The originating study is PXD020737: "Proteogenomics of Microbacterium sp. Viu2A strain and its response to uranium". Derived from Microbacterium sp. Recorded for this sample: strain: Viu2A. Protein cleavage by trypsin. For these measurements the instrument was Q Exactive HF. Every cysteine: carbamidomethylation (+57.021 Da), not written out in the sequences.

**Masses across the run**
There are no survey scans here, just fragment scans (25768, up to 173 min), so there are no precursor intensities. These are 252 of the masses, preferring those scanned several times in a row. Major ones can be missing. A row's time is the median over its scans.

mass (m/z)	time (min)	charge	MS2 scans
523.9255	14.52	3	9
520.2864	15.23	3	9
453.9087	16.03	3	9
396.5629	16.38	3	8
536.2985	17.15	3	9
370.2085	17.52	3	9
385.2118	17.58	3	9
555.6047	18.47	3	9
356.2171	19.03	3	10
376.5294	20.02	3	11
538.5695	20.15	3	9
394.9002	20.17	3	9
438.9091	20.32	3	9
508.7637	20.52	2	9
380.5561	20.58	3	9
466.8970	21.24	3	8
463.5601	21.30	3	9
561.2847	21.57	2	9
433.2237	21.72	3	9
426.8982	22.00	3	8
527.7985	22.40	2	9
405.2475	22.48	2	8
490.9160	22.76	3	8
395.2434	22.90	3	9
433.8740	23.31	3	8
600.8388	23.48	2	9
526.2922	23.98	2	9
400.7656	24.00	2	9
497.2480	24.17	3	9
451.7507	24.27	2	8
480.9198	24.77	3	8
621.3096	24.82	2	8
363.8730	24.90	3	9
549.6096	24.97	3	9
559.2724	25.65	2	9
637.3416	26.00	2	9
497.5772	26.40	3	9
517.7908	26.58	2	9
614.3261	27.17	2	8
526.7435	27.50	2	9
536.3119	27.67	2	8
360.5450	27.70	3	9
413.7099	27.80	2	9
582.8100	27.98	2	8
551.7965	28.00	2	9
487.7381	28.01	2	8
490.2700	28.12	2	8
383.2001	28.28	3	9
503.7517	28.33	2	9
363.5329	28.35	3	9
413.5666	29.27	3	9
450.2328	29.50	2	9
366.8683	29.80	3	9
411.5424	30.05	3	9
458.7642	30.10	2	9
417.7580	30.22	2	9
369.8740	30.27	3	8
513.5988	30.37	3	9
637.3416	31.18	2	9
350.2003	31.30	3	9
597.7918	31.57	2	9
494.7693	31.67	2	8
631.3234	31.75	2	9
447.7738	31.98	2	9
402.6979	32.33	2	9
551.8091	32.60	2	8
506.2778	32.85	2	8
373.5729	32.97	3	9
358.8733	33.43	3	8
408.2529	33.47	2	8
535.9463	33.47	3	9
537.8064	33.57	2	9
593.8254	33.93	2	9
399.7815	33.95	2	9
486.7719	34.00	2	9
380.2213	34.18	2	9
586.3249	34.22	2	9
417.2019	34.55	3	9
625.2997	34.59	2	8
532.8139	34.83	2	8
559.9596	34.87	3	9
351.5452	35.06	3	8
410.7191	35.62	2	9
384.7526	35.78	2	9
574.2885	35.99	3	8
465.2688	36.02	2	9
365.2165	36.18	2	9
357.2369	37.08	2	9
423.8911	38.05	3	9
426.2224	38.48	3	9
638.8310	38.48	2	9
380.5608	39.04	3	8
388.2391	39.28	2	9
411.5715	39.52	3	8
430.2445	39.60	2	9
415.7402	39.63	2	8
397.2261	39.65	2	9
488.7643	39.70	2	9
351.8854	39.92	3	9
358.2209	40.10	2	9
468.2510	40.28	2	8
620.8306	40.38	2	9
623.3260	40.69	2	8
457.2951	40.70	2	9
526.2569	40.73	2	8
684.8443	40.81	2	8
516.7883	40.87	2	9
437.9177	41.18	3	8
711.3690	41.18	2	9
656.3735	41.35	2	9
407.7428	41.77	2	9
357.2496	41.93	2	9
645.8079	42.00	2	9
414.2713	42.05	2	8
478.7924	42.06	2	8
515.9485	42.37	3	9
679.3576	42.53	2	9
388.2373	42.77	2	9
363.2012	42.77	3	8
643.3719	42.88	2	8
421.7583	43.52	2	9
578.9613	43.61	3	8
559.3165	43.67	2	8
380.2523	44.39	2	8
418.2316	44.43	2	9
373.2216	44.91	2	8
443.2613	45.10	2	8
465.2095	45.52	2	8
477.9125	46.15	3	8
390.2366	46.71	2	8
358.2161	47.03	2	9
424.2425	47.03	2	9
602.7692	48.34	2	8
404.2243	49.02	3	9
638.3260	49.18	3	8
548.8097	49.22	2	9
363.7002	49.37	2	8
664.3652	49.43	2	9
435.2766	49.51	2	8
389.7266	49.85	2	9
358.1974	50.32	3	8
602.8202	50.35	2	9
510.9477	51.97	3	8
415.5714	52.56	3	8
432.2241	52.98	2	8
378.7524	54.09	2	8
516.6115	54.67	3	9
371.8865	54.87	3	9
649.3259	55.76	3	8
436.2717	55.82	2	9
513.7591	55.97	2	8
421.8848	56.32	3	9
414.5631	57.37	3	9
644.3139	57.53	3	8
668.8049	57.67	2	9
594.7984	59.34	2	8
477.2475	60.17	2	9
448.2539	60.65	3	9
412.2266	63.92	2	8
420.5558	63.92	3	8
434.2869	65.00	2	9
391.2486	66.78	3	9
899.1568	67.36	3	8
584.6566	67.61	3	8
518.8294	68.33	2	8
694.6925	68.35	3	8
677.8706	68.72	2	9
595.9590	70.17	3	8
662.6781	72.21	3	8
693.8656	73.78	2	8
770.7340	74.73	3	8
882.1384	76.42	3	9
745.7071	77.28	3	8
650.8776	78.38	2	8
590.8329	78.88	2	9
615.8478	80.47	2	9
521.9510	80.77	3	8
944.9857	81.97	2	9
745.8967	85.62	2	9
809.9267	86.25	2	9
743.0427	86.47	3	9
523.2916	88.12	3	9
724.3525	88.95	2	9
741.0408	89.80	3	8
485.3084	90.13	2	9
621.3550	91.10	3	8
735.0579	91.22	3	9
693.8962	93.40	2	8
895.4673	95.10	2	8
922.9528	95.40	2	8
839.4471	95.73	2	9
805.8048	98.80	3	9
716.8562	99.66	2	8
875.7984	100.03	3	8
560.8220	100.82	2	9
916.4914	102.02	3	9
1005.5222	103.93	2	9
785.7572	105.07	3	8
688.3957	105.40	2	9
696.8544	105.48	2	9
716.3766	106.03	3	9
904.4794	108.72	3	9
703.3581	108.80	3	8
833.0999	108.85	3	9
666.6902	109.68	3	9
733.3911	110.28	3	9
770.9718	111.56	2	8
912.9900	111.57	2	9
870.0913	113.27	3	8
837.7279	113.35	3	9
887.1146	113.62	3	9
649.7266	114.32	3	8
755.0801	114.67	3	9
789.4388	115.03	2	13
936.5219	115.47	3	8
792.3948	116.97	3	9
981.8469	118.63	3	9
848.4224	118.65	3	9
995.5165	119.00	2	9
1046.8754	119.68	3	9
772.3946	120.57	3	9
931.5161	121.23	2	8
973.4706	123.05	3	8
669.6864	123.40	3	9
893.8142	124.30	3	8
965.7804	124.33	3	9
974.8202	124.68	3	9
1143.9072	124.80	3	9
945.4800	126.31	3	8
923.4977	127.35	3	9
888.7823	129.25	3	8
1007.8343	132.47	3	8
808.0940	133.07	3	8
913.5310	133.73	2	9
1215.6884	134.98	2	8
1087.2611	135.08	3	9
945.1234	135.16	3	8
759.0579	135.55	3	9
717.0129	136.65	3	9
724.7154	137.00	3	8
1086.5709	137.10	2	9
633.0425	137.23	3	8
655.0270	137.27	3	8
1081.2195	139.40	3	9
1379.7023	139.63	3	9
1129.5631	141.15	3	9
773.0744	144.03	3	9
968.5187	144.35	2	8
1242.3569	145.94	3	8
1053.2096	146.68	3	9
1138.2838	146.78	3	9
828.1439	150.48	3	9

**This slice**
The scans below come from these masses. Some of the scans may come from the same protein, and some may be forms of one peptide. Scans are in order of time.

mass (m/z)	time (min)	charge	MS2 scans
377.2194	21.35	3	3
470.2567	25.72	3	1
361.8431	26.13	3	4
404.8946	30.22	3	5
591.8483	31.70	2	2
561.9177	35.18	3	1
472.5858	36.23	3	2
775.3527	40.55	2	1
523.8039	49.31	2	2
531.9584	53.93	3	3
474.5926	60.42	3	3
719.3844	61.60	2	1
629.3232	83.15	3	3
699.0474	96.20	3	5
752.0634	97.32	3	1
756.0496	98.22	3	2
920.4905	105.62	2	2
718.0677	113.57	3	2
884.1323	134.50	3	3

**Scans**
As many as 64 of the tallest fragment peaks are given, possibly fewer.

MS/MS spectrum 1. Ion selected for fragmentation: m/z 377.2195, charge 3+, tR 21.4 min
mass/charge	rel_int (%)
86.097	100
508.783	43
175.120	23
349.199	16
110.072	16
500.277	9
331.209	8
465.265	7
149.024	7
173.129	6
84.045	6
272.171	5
Peak assignments:
* 175.120 = y1
* 331.209 = y3
* 465.265 = y8++
* 508.783 = y9++
* 500.277 = y9-NH3++
* 173.129 = a2
* 86.097 = immonium L/I
Potential peptides:
1. ISNRITNGVR: 90%
Protein: Glutamine-hydrolyzing GMP synthase (guaA, A0ACD4B9A3, Microbacterium maritypicum)

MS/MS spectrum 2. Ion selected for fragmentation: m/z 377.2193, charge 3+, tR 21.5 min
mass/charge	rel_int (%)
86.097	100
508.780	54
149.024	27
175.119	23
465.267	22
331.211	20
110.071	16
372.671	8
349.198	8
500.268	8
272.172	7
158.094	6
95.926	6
Same precursor as scan 1 and at about the same time. The peaks in common include that scan's y1, y3, y8++ and y9++.
Peak assignments:
* 175.119 = y1
* 331.211 = y3
* 465.267 = y8++
* 508.780 = y9++
* 158.094 = y1-NH3
* 500.268 = y9-NH3++
* 86.097 = immonium L/I
Potential peptides:
1. ISNRITNGVR: 90%
Protein: Glutamine-hydrolyzing GMP synthase (guaA, A0ACD4B9A3, Microbacterium maritypicum)

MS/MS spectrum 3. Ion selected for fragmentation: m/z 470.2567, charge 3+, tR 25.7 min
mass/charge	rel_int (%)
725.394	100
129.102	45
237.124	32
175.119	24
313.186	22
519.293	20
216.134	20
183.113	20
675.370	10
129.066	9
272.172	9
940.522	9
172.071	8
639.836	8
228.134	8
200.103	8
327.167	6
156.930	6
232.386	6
Peak assignments:
* 175.119 = y1
* 272.172 = y2
* 725.394 = y6
* 940.522 = y8
* 519.293 = y9++
* 228.134 = b2
* 172.071 = int. NG
* 216.134 = int. SK
* 313.186 = int. PSK
Potential peptides:
1. INGSPSKPNELPR: 99%
Protein: DNA replication and repair protein RecF (recF, A0AAD3X033, Microbacterium maritypicum)

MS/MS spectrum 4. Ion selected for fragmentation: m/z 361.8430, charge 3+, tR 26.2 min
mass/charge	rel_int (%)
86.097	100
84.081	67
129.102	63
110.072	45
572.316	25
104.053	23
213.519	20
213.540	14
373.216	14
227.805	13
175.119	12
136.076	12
Peak assignments:
* 175.119 = y1
* 373.216 = y3
* 572.316 = y5
* 104.053 = immonium M
* 110.072 = immonium H
Potential peptides:
1. MGWHAQPTR: 90%
Protein: Acyl-CoA dehydrogenase family protein (PWF71_15120, A0AAJ6AML4, Microbacterium maritypicum)

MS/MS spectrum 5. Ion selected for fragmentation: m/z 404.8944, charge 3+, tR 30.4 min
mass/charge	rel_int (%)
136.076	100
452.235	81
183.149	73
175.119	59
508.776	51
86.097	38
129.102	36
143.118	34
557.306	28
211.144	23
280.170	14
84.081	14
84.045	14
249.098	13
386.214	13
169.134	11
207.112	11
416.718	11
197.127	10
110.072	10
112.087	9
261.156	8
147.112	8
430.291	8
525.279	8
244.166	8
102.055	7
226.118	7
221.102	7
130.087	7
Peak assignments:
* 175.119 = y1
* 430.291 = y3
* 280.170 = y4++
* 416.718 = y7++
* 452.235 = y8++
* 508.776 = y9++
* 557.306 = y10++
* 197.127 = b2
* 169.134 = a2
* 183.149 = int. PL-CO
* 211.144 = int. PL
* 84.045 = immonium E-H2O
* 86.097 = immonium L/I
* 102.055 = immonium E
* 112.087 = immonium R-NH3
Potential peptides:
1. VPLASADEVRR: 99%
Protein: CoA-acylating methylmalonate-semialdehyde dehydrogenase (NMQ05_15970, A0ACD4B5F0, Microbacterium maritypicum)

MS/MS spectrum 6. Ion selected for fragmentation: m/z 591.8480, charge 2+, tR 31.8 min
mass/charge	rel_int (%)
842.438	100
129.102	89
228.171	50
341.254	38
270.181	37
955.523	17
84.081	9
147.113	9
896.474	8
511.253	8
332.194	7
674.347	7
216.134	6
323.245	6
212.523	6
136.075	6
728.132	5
Peak assignments:
* 147.113 = y1
* 332.194 = y3
* 674.347 = y7
* 842.438 = y9
* 955.523 = y10
* 228.171 = b2
* 341.254 = b3
* 129.102 = y1-H2O
* 323.245 = b3-H2O
* 511.253 = int. PAGVAD
* 84.081 = immonium K-NH3
Potential peptides:
1. VKIPAGVADGQK: 90%
Protein: DnaJ domain-containing protein (NMQ05_16870, A0ACD4B5J1, Microbacterium maritypicum)

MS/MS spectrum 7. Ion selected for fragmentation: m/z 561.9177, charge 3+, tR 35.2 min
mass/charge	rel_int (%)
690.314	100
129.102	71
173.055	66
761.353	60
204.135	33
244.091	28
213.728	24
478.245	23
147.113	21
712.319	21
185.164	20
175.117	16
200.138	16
Peak assignments:
* 175.117 = y1
* 478.245 = y4
* 690.314 = y6
* 761.353 = y7
* 173.055 = b2
* 244.091 = b3
* 712.319 = y13-NH3++
Potential peptides:
1. DGAQAVDEHAPDATMR: 90%
Protein: Acyl-CoA dehydrogenase family protein (PWF71_15120, A0AAJ6AML4, Microbacterium maritypicum)

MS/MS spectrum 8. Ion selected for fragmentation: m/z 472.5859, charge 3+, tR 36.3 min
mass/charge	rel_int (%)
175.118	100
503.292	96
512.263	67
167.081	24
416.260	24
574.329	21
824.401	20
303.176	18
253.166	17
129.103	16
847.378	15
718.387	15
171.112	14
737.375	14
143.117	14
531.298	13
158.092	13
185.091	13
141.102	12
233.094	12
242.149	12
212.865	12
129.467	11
Peak assignments:
* 175.118 = y1
* 303.176 = y2
* 416.260 = y3
* 503.292 = y4
* 574.329 = y5
* 718.387 = y7
* 158.092 = y1-NH3
* 512.263 = b4-H2O
* 737.375 = b7-H2O
* 824.401 = b8-H2O
* 233.094 = a2
* 242.149 = int. LQ
Potential peptides:
1. EMLRPAGSASLQR: 99%
Protein: Acyl-CoA dehydrogenase family protein (PWF71_15120, A0AAJ6AML4, Microbacterium maritypicum)

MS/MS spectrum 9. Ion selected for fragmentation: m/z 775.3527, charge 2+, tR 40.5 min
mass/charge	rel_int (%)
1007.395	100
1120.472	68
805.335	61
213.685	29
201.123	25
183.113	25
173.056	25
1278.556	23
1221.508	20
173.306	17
Peak assignments:
* 805.335 = y7
* 1007.395 = y9
* 1120.472 = y10
* 1221.508 = y11
* 1278.556 = y12
* 201.123 = b2
* 183.113 = b2-H2O
Potential peptides:
1. ISAGTISDEREAADD: 90%
Protein: DNA replication and repair protein RecF (recF, A0AAD3X033, Microbacterium maritypicum)

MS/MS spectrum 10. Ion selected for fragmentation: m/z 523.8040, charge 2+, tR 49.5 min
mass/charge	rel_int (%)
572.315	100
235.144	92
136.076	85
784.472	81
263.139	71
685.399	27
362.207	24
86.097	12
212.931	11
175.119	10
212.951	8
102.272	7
Peak assignments:
* 175.119 = y1
* 572.315 = y5
* 685.399 = y6
* 784.472 = y7
* 263.139 = b2
* 362.207 = b3
* 235.144 = a2
* 86.097 = immonium L/I
* 136.076 = immonium Y
Potential peptides:
1. YVVLPQATR: 99%
Protein: Amino acid ABC transporter permease (NMQ05_06640, A0ACD4B9R8, Microbacterium maritypicum)

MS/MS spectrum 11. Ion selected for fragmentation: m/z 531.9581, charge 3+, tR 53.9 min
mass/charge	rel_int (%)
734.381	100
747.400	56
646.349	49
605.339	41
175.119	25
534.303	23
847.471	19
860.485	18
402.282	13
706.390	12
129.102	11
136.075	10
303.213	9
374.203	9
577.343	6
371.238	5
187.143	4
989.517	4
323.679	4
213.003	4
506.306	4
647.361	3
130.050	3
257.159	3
Peak assignments:
* 175.119 = y1
* 303.213 = y2
* 402.282 = y3
* 646.349 = y5
* 323.679 = y5++
* 747.400 = y6
* 374.203 = y6++
* 860.485 = y7
* 989.517 = y8
* 371.238 = b3
* 534.303 = b4
* 605.339 = b5
* 734.381 = b6
* 847.471 = b7
* 257.159 = y4-H2O++
* 506.306 = a4
* 577.343 = a5
* 706.390 = a6
* 136.075 = immonium Y
Potential peptides:
1. RITYAELTDEVKR: 99%
Protein: Acetyl-coenzyme A synthetase (acsA, A0A4Y4B1X9, Microbacterium maritypicum)

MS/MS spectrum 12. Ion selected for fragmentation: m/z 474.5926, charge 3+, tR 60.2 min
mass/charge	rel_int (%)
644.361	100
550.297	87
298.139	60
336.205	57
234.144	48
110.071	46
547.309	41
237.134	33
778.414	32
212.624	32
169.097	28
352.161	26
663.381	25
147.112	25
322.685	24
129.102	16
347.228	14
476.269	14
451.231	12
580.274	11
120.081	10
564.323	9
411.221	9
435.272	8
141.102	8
Peak assignments:
* 147.112 = y1
* 234.144 = y2
* 347.228 = y3
* 476.269 = y4
* 547.309 = y5
* 644.361 = y6
* 322.685 = y6++
* 336.205 = b3
* 435.272 = b4
* 550.297 = b5
* 663.381 = b6
* 778.414 = b7
* 129.102 = y1-H2O
* 141.102 = int. PA-CO
* 169.097 = int. PA
* 237.134 = int. VH
* 298.139 = int. PAE
* 352.161 = int. HVD
* 411.221 = int. PAEI
* 451.231 = int. VHVD
* 110.071 = immonium H
Potential peptides:
1. VVHVDIDPAEISK: 99%
Protein: Acetolactate synthase (PWF71_09400, A0AAJ5SGX7, Microbacterium maritypicum)

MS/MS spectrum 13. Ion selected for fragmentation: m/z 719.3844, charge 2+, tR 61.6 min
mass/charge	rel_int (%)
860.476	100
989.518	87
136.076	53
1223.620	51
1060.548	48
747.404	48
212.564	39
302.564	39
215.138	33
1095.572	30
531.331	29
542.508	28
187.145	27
Relative to scan 11, the neutral mass is about 156.10 Da lighter. The peaks in common include scan 11's y6, y7 and y8. Moved by the same mass: that scan's b3 to 215.138 (b2 here).
Peak assignments:
* 531.331 = y4
* 747.404 = y6
* 860.476 = y7
* 989.518 = y8
* 1060.548 = y9
* 1223.620 = y10
* 215.138 = b2
* 187.145 = a2
* 136.076 = immonium Y
Potential peptides:
1. ITYAELTDEVKR: 99%
Protein: Acetyl-coenzyme A synthetase (acsA, A0A4Y4B1X9, Microbacterium maritypicum)

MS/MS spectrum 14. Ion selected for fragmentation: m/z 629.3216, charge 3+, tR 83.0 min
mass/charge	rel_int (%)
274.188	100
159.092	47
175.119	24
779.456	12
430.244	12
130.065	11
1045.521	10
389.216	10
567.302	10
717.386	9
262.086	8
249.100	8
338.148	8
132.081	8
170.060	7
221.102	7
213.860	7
Peak assignments:
* 175.119 = y1
* 274.188 = y2
* 389.216 = y3
* 717.386 = y6
* 1045.521 = y9
* 567.302 = y15+++
* 159.092 = immonium W
Potential peptides:
1. WGSFHLLAEQAEKDVR: 90%
Protein: Peptidase M13 (F6W70_01225, A0AAD3X4Q1, Microbacterium maritypicum)

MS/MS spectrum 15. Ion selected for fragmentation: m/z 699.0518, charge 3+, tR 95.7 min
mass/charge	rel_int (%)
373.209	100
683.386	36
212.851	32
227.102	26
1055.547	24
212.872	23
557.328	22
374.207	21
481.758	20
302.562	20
Peak assignments:
* 373.209 = y3
* 557.328 = y5
* 683.386 = b7
* 1055.547 = b11
* 227.102 = int. PE
Potential peptides:
1. VRGAIADASVDVAELAALPEK: 60%
2. anything else: 40%
Protein: Glutamine--fructose-6-phosphate aminotransferase [isomerizing] (glmS, A0AAD3ZYG9, Microbacterium maritypicum), if the peptide is right

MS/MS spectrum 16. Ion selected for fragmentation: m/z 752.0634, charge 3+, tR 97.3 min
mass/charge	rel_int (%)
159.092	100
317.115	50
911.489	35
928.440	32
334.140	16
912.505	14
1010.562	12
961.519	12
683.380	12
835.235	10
Peak assignments:
* 334.140 = y2
* 928.440 = y8
* 683.380 = b6
* 911.489 = b8
* 1010.562 = b9
* 159.092 = immonium W
Potential peptides:
1. DVNRVVLDVTSKPPGTIEWE: 90%
Protein: Glutamine-hydrolyzing GMP synthase (guaA, A0ACD4B9A3, Microbacterium maritypicum)

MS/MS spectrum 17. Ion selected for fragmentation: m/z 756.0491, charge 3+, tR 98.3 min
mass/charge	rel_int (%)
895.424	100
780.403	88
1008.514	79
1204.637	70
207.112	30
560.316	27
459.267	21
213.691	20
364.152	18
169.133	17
Peak assignments:
* 459.267 = y4
* 560.316 = y5
* 780.403 = y7
* 895.424 = y8
* 1008.514 = y9
* 1204.637 = y11
* 364.152 = b3
* 207.112 = a2
Potential peptides:
1. AYELSLGGAEAPVIDGYTGVQR: 90%
Protein: Peptidase M13 (F6W70_01225, A0AAD3X4Q1, Microbacterium maritypicum)

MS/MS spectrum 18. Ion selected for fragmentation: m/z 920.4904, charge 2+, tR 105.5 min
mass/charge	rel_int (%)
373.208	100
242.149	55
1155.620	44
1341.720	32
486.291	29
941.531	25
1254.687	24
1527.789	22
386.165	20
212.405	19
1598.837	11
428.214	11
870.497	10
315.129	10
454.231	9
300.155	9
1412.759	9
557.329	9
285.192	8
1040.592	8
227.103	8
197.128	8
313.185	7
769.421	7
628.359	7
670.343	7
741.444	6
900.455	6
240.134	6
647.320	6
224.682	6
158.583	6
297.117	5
Peak assignments:
* 373.208 = y3
* 486.291 = y4
* 557.329 = y5
* 628.359 = y6
* 741.444 = y7
* 870.497 = y8
* 941.531 = y9
* 1040.592 = y10
* 1155.620 = y11
* 1254.687 = y12
* 1341.720 = y13
* 1412.759 = y14
* 1527.789 = y15
* 1598.837 = y16
* 242.149 = b3
* 313.185 = b4
* 428.214 = b5
* 285.192 = a4
* 227.103 = int. PE
* 300.155 = int. IAD
Potential peptides:
1. GAIADASVDVAELAALPEK: 99%
Protein: Glutamine--fructose-6-phosphate aminotransferase [isomerizing] (glmS, A0AAD3ZYG9, Microbacterium maritypicum)

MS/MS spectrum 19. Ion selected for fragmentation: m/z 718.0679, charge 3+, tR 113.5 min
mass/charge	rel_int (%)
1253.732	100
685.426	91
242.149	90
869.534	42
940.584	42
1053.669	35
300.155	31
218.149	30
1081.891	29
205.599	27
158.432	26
Relative to scan 18, the neutral mass is about 312.22 Da heavier. Shared peaks include that scan's b3. Shifted by that mass: scan 18's y3 to 685.426 (y6 here), y5 to 869.534 (y8 here), y6 to 940.584 (y9 here), y7 to 1053.669 (y10 here), y9 to 1253.732 (y12 here).
Peak assignments:
* 218.149 = y2
* 685.426 = y6
* 869.534 = y8
* 940.584 = y9
* 1053.669 = y10
* 1253.732 = y12
* 242.149 = b3
* 300.155 = int. IAD
Potential peptides:
1. GAIADASVDVAELAALPEKIAK: 90%
Protein: Glutamine--fructose-6-phosphate aminotransferase [isomerizing] (glmS, A0AAD3ZYG9, Microbacterium maritypicum)

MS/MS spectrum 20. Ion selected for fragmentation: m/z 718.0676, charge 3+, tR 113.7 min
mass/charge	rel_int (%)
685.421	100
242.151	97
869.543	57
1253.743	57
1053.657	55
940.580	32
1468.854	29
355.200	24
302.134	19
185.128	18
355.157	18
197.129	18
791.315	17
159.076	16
The same precursor as scan 19 and at about the same time. Shared peaks include that scan's b3, y6, y8, y9, y10 and y12.
Peak assignments:
* 685.421 = y6
* 869.543 = y8
* 940.580 = y9
* 1053.657 = y10
* 1253.743 = y12
* 242.151 = b3
* 159.076 = int. AS
* 185.128 = int. AI
* 302.134 = int. SVD
Potential peptides:
1. GAIADASVDVAELAALPEKIAK: 90%
Protein: Glutamine--fructose-6-phosphate aminotransferase [isomerizing] (glmS, A0AAD3ZYG9, Microbacterium maritypicum)

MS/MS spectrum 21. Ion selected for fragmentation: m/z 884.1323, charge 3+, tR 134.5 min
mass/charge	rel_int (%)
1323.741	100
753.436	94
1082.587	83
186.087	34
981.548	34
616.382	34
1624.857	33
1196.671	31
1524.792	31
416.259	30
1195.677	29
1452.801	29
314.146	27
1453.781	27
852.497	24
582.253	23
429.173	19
Peak assignments:
* 416.259 = y3
* 616.382 = y5
* 753.436 = y6
* 852.497 = y7
* 981.548 = y8
* 1082.587 = y9
* 1195.677 = y10
* 1323.741 = y12
* 1452.801 = y13
* 1624.857 = y15
* 186.087 = b2
* 314.146 = b3
* 429.173 = b4
* 582.253 = b6-NH3
* 1196.671 = y10 iso1
Potential peptides:
1. NAQDGISVIQTAEGALTEVHSILQR: 99%
Protein: Flagellin (F6W70_14100, A0AAD3X1E7, Microbacterium maritypicum)

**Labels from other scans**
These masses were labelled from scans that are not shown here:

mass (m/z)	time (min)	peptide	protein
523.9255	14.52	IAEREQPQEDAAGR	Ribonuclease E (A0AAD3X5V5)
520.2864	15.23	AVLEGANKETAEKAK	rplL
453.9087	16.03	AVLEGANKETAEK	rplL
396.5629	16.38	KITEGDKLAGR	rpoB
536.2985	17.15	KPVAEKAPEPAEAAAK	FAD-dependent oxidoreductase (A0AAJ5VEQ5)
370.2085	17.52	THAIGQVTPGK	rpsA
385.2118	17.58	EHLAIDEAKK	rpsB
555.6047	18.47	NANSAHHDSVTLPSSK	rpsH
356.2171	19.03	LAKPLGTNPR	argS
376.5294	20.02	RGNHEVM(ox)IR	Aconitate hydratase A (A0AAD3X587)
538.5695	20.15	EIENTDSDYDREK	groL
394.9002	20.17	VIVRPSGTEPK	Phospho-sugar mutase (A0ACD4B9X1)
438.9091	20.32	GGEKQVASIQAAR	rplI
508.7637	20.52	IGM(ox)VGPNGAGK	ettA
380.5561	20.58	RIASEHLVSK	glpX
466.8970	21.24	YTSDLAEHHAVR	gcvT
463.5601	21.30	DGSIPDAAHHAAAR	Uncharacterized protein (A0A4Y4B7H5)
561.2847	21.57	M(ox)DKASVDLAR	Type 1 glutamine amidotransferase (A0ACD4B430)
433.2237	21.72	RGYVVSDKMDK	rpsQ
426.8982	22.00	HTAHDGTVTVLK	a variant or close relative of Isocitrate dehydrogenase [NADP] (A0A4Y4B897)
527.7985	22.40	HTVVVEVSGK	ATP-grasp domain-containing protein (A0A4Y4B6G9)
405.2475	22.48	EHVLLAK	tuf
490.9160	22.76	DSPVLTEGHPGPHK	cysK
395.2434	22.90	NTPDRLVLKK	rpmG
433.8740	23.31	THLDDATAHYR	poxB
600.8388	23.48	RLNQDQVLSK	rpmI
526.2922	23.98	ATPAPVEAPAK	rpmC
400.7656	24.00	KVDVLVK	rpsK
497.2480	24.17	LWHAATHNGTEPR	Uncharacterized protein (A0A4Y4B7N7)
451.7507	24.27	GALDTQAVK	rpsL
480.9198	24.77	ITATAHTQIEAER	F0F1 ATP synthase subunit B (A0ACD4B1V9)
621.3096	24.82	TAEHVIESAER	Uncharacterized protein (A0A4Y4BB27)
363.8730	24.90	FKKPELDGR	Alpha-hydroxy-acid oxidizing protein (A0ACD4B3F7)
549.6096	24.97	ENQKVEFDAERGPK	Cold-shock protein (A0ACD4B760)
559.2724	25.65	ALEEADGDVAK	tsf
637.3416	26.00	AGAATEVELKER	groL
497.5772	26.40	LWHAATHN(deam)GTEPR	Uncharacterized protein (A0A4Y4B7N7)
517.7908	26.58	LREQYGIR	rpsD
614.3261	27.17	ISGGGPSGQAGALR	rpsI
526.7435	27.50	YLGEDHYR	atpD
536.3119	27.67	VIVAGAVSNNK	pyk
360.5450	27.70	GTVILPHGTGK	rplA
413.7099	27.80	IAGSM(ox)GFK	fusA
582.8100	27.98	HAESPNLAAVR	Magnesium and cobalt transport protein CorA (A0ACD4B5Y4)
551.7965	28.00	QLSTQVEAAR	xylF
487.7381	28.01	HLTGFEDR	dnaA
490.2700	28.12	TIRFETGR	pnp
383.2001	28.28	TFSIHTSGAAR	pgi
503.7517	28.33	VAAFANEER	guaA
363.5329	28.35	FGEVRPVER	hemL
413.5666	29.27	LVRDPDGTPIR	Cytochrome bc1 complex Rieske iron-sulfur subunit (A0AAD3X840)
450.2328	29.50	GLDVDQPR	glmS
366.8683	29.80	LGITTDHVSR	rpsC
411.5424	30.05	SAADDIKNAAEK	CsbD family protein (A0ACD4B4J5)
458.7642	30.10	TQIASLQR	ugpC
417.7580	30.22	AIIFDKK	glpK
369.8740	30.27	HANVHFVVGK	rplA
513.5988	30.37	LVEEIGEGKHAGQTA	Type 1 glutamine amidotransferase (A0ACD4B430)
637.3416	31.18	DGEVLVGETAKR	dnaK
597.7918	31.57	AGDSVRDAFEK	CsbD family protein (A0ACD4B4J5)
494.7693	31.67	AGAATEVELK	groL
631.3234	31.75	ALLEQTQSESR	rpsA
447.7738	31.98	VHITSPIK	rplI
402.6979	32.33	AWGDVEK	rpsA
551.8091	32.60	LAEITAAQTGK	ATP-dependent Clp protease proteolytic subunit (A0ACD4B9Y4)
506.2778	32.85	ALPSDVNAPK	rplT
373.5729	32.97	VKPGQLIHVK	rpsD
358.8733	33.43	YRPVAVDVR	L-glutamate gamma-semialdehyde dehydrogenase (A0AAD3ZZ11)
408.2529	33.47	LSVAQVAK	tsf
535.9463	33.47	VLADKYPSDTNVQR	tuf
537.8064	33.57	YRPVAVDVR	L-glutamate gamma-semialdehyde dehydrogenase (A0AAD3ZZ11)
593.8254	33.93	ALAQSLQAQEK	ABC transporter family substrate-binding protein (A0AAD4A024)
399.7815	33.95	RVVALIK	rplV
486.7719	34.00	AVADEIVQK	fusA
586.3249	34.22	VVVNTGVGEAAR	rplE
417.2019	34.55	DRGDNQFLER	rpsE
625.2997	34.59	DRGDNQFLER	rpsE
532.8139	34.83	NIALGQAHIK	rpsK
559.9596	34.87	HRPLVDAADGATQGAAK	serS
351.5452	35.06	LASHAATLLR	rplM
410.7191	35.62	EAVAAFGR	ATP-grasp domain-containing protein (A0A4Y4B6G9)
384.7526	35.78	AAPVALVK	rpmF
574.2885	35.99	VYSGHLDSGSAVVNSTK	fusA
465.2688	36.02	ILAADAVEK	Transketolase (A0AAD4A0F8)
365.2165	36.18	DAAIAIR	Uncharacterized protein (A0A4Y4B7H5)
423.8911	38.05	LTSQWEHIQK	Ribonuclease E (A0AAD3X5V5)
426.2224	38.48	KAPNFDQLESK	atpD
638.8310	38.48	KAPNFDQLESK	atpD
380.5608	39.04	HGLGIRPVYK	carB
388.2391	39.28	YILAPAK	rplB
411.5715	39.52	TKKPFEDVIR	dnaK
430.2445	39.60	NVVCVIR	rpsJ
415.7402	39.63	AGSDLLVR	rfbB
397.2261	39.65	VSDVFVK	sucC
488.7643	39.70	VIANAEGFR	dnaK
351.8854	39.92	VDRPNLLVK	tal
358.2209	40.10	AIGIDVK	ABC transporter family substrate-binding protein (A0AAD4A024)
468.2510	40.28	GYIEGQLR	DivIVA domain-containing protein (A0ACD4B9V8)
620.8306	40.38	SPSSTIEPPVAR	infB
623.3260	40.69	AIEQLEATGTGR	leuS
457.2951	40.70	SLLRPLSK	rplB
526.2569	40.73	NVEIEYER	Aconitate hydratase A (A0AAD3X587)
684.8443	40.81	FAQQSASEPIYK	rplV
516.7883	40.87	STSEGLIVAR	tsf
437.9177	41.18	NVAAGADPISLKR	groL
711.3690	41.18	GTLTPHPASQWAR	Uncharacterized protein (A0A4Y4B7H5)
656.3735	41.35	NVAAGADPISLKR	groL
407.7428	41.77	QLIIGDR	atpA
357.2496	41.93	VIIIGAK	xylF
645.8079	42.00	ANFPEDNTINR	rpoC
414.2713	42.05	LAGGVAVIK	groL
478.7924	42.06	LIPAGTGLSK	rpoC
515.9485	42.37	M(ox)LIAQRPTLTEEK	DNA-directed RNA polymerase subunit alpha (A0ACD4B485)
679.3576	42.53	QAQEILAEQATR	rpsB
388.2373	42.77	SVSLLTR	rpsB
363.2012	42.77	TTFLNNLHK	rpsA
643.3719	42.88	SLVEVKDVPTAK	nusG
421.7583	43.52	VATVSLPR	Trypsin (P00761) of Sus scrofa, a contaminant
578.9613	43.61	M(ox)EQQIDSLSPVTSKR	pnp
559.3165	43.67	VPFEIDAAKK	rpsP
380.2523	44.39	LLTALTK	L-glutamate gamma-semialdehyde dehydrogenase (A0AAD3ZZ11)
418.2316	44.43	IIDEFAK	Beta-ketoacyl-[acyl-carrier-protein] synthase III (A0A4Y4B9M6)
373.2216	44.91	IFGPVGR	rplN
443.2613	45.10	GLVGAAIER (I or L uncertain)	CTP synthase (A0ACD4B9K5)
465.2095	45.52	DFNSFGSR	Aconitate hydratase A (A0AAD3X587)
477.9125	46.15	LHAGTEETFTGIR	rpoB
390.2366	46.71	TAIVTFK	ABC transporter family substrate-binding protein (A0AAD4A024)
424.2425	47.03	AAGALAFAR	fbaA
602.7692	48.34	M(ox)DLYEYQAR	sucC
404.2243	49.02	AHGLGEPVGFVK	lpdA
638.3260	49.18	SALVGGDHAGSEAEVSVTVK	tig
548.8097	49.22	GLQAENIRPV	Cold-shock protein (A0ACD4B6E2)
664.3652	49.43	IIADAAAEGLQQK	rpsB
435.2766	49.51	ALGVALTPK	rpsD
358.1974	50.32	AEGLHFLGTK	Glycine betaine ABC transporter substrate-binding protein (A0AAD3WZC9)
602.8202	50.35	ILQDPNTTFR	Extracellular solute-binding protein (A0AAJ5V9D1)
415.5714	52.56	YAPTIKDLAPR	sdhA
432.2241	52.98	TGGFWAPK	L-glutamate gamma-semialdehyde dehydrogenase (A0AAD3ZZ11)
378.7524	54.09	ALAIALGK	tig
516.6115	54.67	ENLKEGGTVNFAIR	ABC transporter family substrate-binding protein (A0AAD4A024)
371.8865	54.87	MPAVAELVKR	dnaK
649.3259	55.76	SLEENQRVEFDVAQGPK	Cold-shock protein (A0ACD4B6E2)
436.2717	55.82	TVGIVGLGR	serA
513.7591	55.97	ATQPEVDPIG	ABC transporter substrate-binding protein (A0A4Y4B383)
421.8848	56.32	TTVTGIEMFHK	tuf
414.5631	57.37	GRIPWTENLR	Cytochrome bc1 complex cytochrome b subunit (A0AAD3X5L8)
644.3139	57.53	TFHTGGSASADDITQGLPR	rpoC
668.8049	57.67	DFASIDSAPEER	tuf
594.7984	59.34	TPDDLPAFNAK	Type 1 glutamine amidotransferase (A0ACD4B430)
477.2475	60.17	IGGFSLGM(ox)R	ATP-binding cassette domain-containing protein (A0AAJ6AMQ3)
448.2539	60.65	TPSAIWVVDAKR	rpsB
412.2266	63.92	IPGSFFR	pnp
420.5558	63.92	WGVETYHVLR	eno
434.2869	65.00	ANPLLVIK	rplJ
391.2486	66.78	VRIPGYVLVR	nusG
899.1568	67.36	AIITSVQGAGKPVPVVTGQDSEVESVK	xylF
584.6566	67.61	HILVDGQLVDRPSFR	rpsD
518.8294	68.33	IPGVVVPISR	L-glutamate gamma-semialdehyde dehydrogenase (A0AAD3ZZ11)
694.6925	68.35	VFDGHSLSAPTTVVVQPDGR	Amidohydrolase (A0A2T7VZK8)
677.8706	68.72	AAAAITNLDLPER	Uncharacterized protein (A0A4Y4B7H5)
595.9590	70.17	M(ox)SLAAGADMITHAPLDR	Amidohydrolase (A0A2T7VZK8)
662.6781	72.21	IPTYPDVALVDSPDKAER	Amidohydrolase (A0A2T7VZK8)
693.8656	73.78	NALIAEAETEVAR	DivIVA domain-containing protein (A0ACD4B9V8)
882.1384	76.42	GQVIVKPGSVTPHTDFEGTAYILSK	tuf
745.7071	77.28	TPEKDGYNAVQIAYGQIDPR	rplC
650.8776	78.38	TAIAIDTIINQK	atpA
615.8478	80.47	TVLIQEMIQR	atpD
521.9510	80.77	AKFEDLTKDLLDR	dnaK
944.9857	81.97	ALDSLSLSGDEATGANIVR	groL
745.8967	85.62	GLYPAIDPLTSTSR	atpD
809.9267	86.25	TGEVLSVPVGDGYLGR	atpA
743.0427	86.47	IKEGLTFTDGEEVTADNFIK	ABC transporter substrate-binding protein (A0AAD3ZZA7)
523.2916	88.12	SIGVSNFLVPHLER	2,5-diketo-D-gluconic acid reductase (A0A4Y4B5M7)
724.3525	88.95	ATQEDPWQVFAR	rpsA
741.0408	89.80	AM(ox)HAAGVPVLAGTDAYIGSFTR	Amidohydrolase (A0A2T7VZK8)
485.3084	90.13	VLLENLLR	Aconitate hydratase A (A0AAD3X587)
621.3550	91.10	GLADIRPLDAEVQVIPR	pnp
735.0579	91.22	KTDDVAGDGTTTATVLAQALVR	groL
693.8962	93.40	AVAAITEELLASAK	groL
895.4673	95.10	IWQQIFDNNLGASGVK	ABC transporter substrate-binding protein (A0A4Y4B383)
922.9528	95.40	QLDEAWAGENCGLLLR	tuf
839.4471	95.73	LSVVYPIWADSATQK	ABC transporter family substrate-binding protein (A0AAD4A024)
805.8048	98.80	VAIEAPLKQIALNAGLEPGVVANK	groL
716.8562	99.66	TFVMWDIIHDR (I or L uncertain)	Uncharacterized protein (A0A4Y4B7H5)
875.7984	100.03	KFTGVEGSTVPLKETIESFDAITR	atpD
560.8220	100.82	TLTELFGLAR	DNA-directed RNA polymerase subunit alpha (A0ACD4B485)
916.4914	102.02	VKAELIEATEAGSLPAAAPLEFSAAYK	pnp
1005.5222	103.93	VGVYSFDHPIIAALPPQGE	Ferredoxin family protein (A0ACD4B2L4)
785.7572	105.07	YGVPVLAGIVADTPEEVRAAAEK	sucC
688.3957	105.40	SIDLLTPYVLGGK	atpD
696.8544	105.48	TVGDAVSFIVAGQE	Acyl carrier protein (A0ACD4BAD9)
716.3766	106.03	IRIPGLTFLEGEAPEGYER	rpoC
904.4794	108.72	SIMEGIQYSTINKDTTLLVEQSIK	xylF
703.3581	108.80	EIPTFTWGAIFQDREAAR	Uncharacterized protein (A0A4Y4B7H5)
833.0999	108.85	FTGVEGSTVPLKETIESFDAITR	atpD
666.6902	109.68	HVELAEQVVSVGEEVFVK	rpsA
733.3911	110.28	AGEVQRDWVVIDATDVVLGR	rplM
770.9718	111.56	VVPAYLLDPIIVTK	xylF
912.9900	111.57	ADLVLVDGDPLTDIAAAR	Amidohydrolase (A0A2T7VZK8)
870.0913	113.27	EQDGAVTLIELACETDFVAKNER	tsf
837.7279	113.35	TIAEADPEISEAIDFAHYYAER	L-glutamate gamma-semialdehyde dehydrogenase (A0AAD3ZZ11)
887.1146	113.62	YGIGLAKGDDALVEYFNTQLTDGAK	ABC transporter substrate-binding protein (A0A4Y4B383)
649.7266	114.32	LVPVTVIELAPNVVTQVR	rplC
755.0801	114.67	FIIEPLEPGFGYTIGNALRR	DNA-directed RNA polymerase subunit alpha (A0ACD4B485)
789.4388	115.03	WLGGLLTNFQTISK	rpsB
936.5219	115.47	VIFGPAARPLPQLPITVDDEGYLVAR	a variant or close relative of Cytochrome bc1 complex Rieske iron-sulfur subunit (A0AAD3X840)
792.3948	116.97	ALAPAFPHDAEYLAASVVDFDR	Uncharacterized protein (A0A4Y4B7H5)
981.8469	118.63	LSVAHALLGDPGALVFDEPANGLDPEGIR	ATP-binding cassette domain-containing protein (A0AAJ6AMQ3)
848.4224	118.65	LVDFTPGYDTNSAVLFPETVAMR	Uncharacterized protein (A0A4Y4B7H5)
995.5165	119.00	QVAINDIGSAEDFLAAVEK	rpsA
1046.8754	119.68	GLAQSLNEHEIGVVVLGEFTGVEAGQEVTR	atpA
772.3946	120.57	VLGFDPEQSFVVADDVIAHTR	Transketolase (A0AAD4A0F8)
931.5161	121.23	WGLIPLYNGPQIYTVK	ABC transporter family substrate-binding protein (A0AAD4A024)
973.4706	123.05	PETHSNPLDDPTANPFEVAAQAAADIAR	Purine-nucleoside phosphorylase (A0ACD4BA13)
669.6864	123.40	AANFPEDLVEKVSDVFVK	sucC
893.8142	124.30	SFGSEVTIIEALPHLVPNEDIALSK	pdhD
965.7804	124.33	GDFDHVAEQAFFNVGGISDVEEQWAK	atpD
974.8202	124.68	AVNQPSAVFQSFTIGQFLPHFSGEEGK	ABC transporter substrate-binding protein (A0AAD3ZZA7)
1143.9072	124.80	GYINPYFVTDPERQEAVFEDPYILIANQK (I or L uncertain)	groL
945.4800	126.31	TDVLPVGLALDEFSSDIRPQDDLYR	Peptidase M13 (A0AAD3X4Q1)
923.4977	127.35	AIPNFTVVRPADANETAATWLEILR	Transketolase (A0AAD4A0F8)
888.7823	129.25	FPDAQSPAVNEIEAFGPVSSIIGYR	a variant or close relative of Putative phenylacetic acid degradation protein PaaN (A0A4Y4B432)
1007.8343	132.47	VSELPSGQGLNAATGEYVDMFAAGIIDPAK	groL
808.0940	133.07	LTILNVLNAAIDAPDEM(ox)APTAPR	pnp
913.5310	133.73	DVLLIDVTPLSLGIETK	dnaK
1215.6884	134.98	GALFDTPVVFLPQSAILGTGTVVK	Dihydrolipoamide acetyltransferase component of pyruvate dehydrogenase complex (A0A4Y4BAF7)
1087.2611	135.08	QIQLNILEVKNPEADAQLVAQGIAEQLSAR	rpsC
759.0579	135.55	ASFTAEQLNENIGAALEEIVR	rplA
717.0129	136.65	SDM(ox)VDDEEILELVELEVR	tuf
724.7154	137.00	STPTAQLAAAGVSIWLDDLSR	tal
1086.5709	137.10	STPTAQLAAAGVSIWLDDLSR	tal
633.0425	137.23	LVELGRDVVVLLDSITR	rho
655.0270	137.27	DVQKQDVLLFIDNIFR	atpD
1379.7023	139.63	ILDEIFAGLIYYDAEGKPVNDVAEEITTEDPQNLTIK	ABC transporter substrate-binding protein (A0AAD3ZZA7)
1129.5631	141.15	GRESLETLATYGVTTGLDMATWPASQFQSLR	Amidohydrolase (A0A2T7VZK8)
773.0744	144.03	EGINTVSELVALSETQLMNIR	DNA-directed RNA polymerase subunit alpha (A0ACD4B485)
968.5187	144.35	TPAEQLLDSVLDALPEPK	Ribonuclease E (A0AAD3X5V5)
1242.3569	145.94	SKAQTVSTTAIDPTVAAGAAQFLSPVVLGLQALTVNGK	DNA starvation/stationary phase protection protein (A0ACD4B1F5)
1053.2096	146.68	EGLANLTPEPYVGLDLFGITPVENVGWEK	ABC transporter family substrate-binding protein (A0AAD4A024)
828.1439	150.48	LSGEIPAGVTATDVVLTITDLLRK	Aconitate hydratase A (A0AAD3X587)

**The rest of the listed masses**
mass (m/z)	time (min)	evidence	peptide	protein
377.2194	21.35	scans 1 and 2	ISNRITNGVR	guaA
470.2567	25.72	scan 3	INGSPSKPNELPR	recF
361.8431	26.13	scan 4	MGWHAQPTR	Acyl-CoA dehydrogenase family protein (A0AAJ6AML4)
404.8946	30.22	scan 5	VPLASADEVRR	CoA-acylating methylmalonate-semialdehyde dehydrogenase (A0ACD4B5F0)
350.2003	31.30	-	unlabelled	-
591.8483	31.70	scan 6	VKIPAGVADGQK	DnaJ domain-containing protein (A0ACD4B5J1)
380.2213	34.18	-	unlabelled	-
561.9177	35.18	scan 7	DGAQAVDEHAPDATMR	Acyl-CoA dehydrogenase family protein (A0AAJ6AML4)
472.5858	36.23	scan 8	EMLRPAGSASLQR	Acyl-CoA dehydrogenase family protein (A0AAJ6AML4)
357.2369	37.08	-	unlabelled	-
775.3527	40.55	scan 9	ISAGTISDEREAADD	recF
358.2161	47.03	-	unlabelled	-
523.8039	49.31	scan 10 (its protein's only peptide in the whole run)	YVVLPQATR	Amino acid ABC transporter permease (A0ACD4B9R8) (rests on one peptide)
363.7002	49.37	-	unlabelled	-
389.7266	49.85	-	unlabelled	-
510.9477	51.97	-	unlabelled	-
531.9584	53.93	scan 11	RITYAELTDEVKR	acsA
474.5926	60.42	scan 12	VVHVDIDPAEISK	Acetolactate synthase (A0AAJ5SGX7)
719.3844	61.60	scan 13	ITYAELTDEVKR	acsA
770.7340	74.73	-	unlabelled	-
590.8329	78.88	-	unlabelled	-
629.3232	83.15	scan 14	WGSFHLLAEQAEKDVR	Peptidase M13 (A0AAD3X4Q1)
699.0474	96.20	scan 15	VRGAIADASVDVAELAALPEK (uncertain)	glmS, if the peptide is right
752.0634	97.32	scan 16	DVNRVVLDVTSKPPGTIEWE	guaA
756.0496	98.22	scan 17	AYELSLGGAEAPVIDGYTGVQR	Peptidase M13 (A0AAD3X4Q1)
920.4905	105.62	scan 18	GAIADASVDVAELAALPEK	glmS
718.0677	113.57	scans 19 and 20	GAIADASVDVAELAALPEKIAK	glmS
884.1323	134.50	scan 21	NAQDGISVIQTAEGALTEVHSILQR	Flagellin (A0AAD3X1E7)
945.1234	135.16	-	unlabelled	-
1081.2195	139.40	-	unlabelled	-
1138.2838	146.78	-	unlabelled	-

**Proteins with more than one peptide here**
- Scans 1, 2 and 16: 2 peptides of Glutamine-hydrolyzing GMP synthase (guaA, A0ACD4B9A3, Microbacterium maritypicum). These scans cover residues 499-528 of its 528 residues.
- Scans 3 and 9: 2 peptides of DNA replication and repair protein RecF (recF, A0AAD3X033, Microbacterium maritypicum). These scans cover residues 97-109 and 383-397 of its 397 residues.
- Scans 4, 7 and 8: 3 peptides of Acyl-CoA dehydrogenase family protein (PWF71_15120, A0AAJ6AML4, Microbacterium maritypicum). These scans cover residues 204-212, 303-318 and 379-391 of its 401 residues.
- Scans 11 and 13: 2 peptides of Acetyl-coenzyme A synthetase (acsA, A0A4Y4B1X9, Microbacterium maritypicum). These scans cover residues 109-121 of its 655 residues.
- Scans 14 and 17: 2 peptides of Peptidase M13 (F6W70_01225, A0AAD3X4Q1, Microbacterium maritypicum). These scans cover residues 45-60 and 566-587 of its 654 residues.
- Scans 18, 19 and 20: 2 peptides of Glutamine--fructose-6-phosphate aminotransferase [isomerizing] (glmS, A0AAD3ZYG9, Microbacterium maritypicum). These scans cover residues 427-448 of its 615 residues. Scan 15 may belong here too.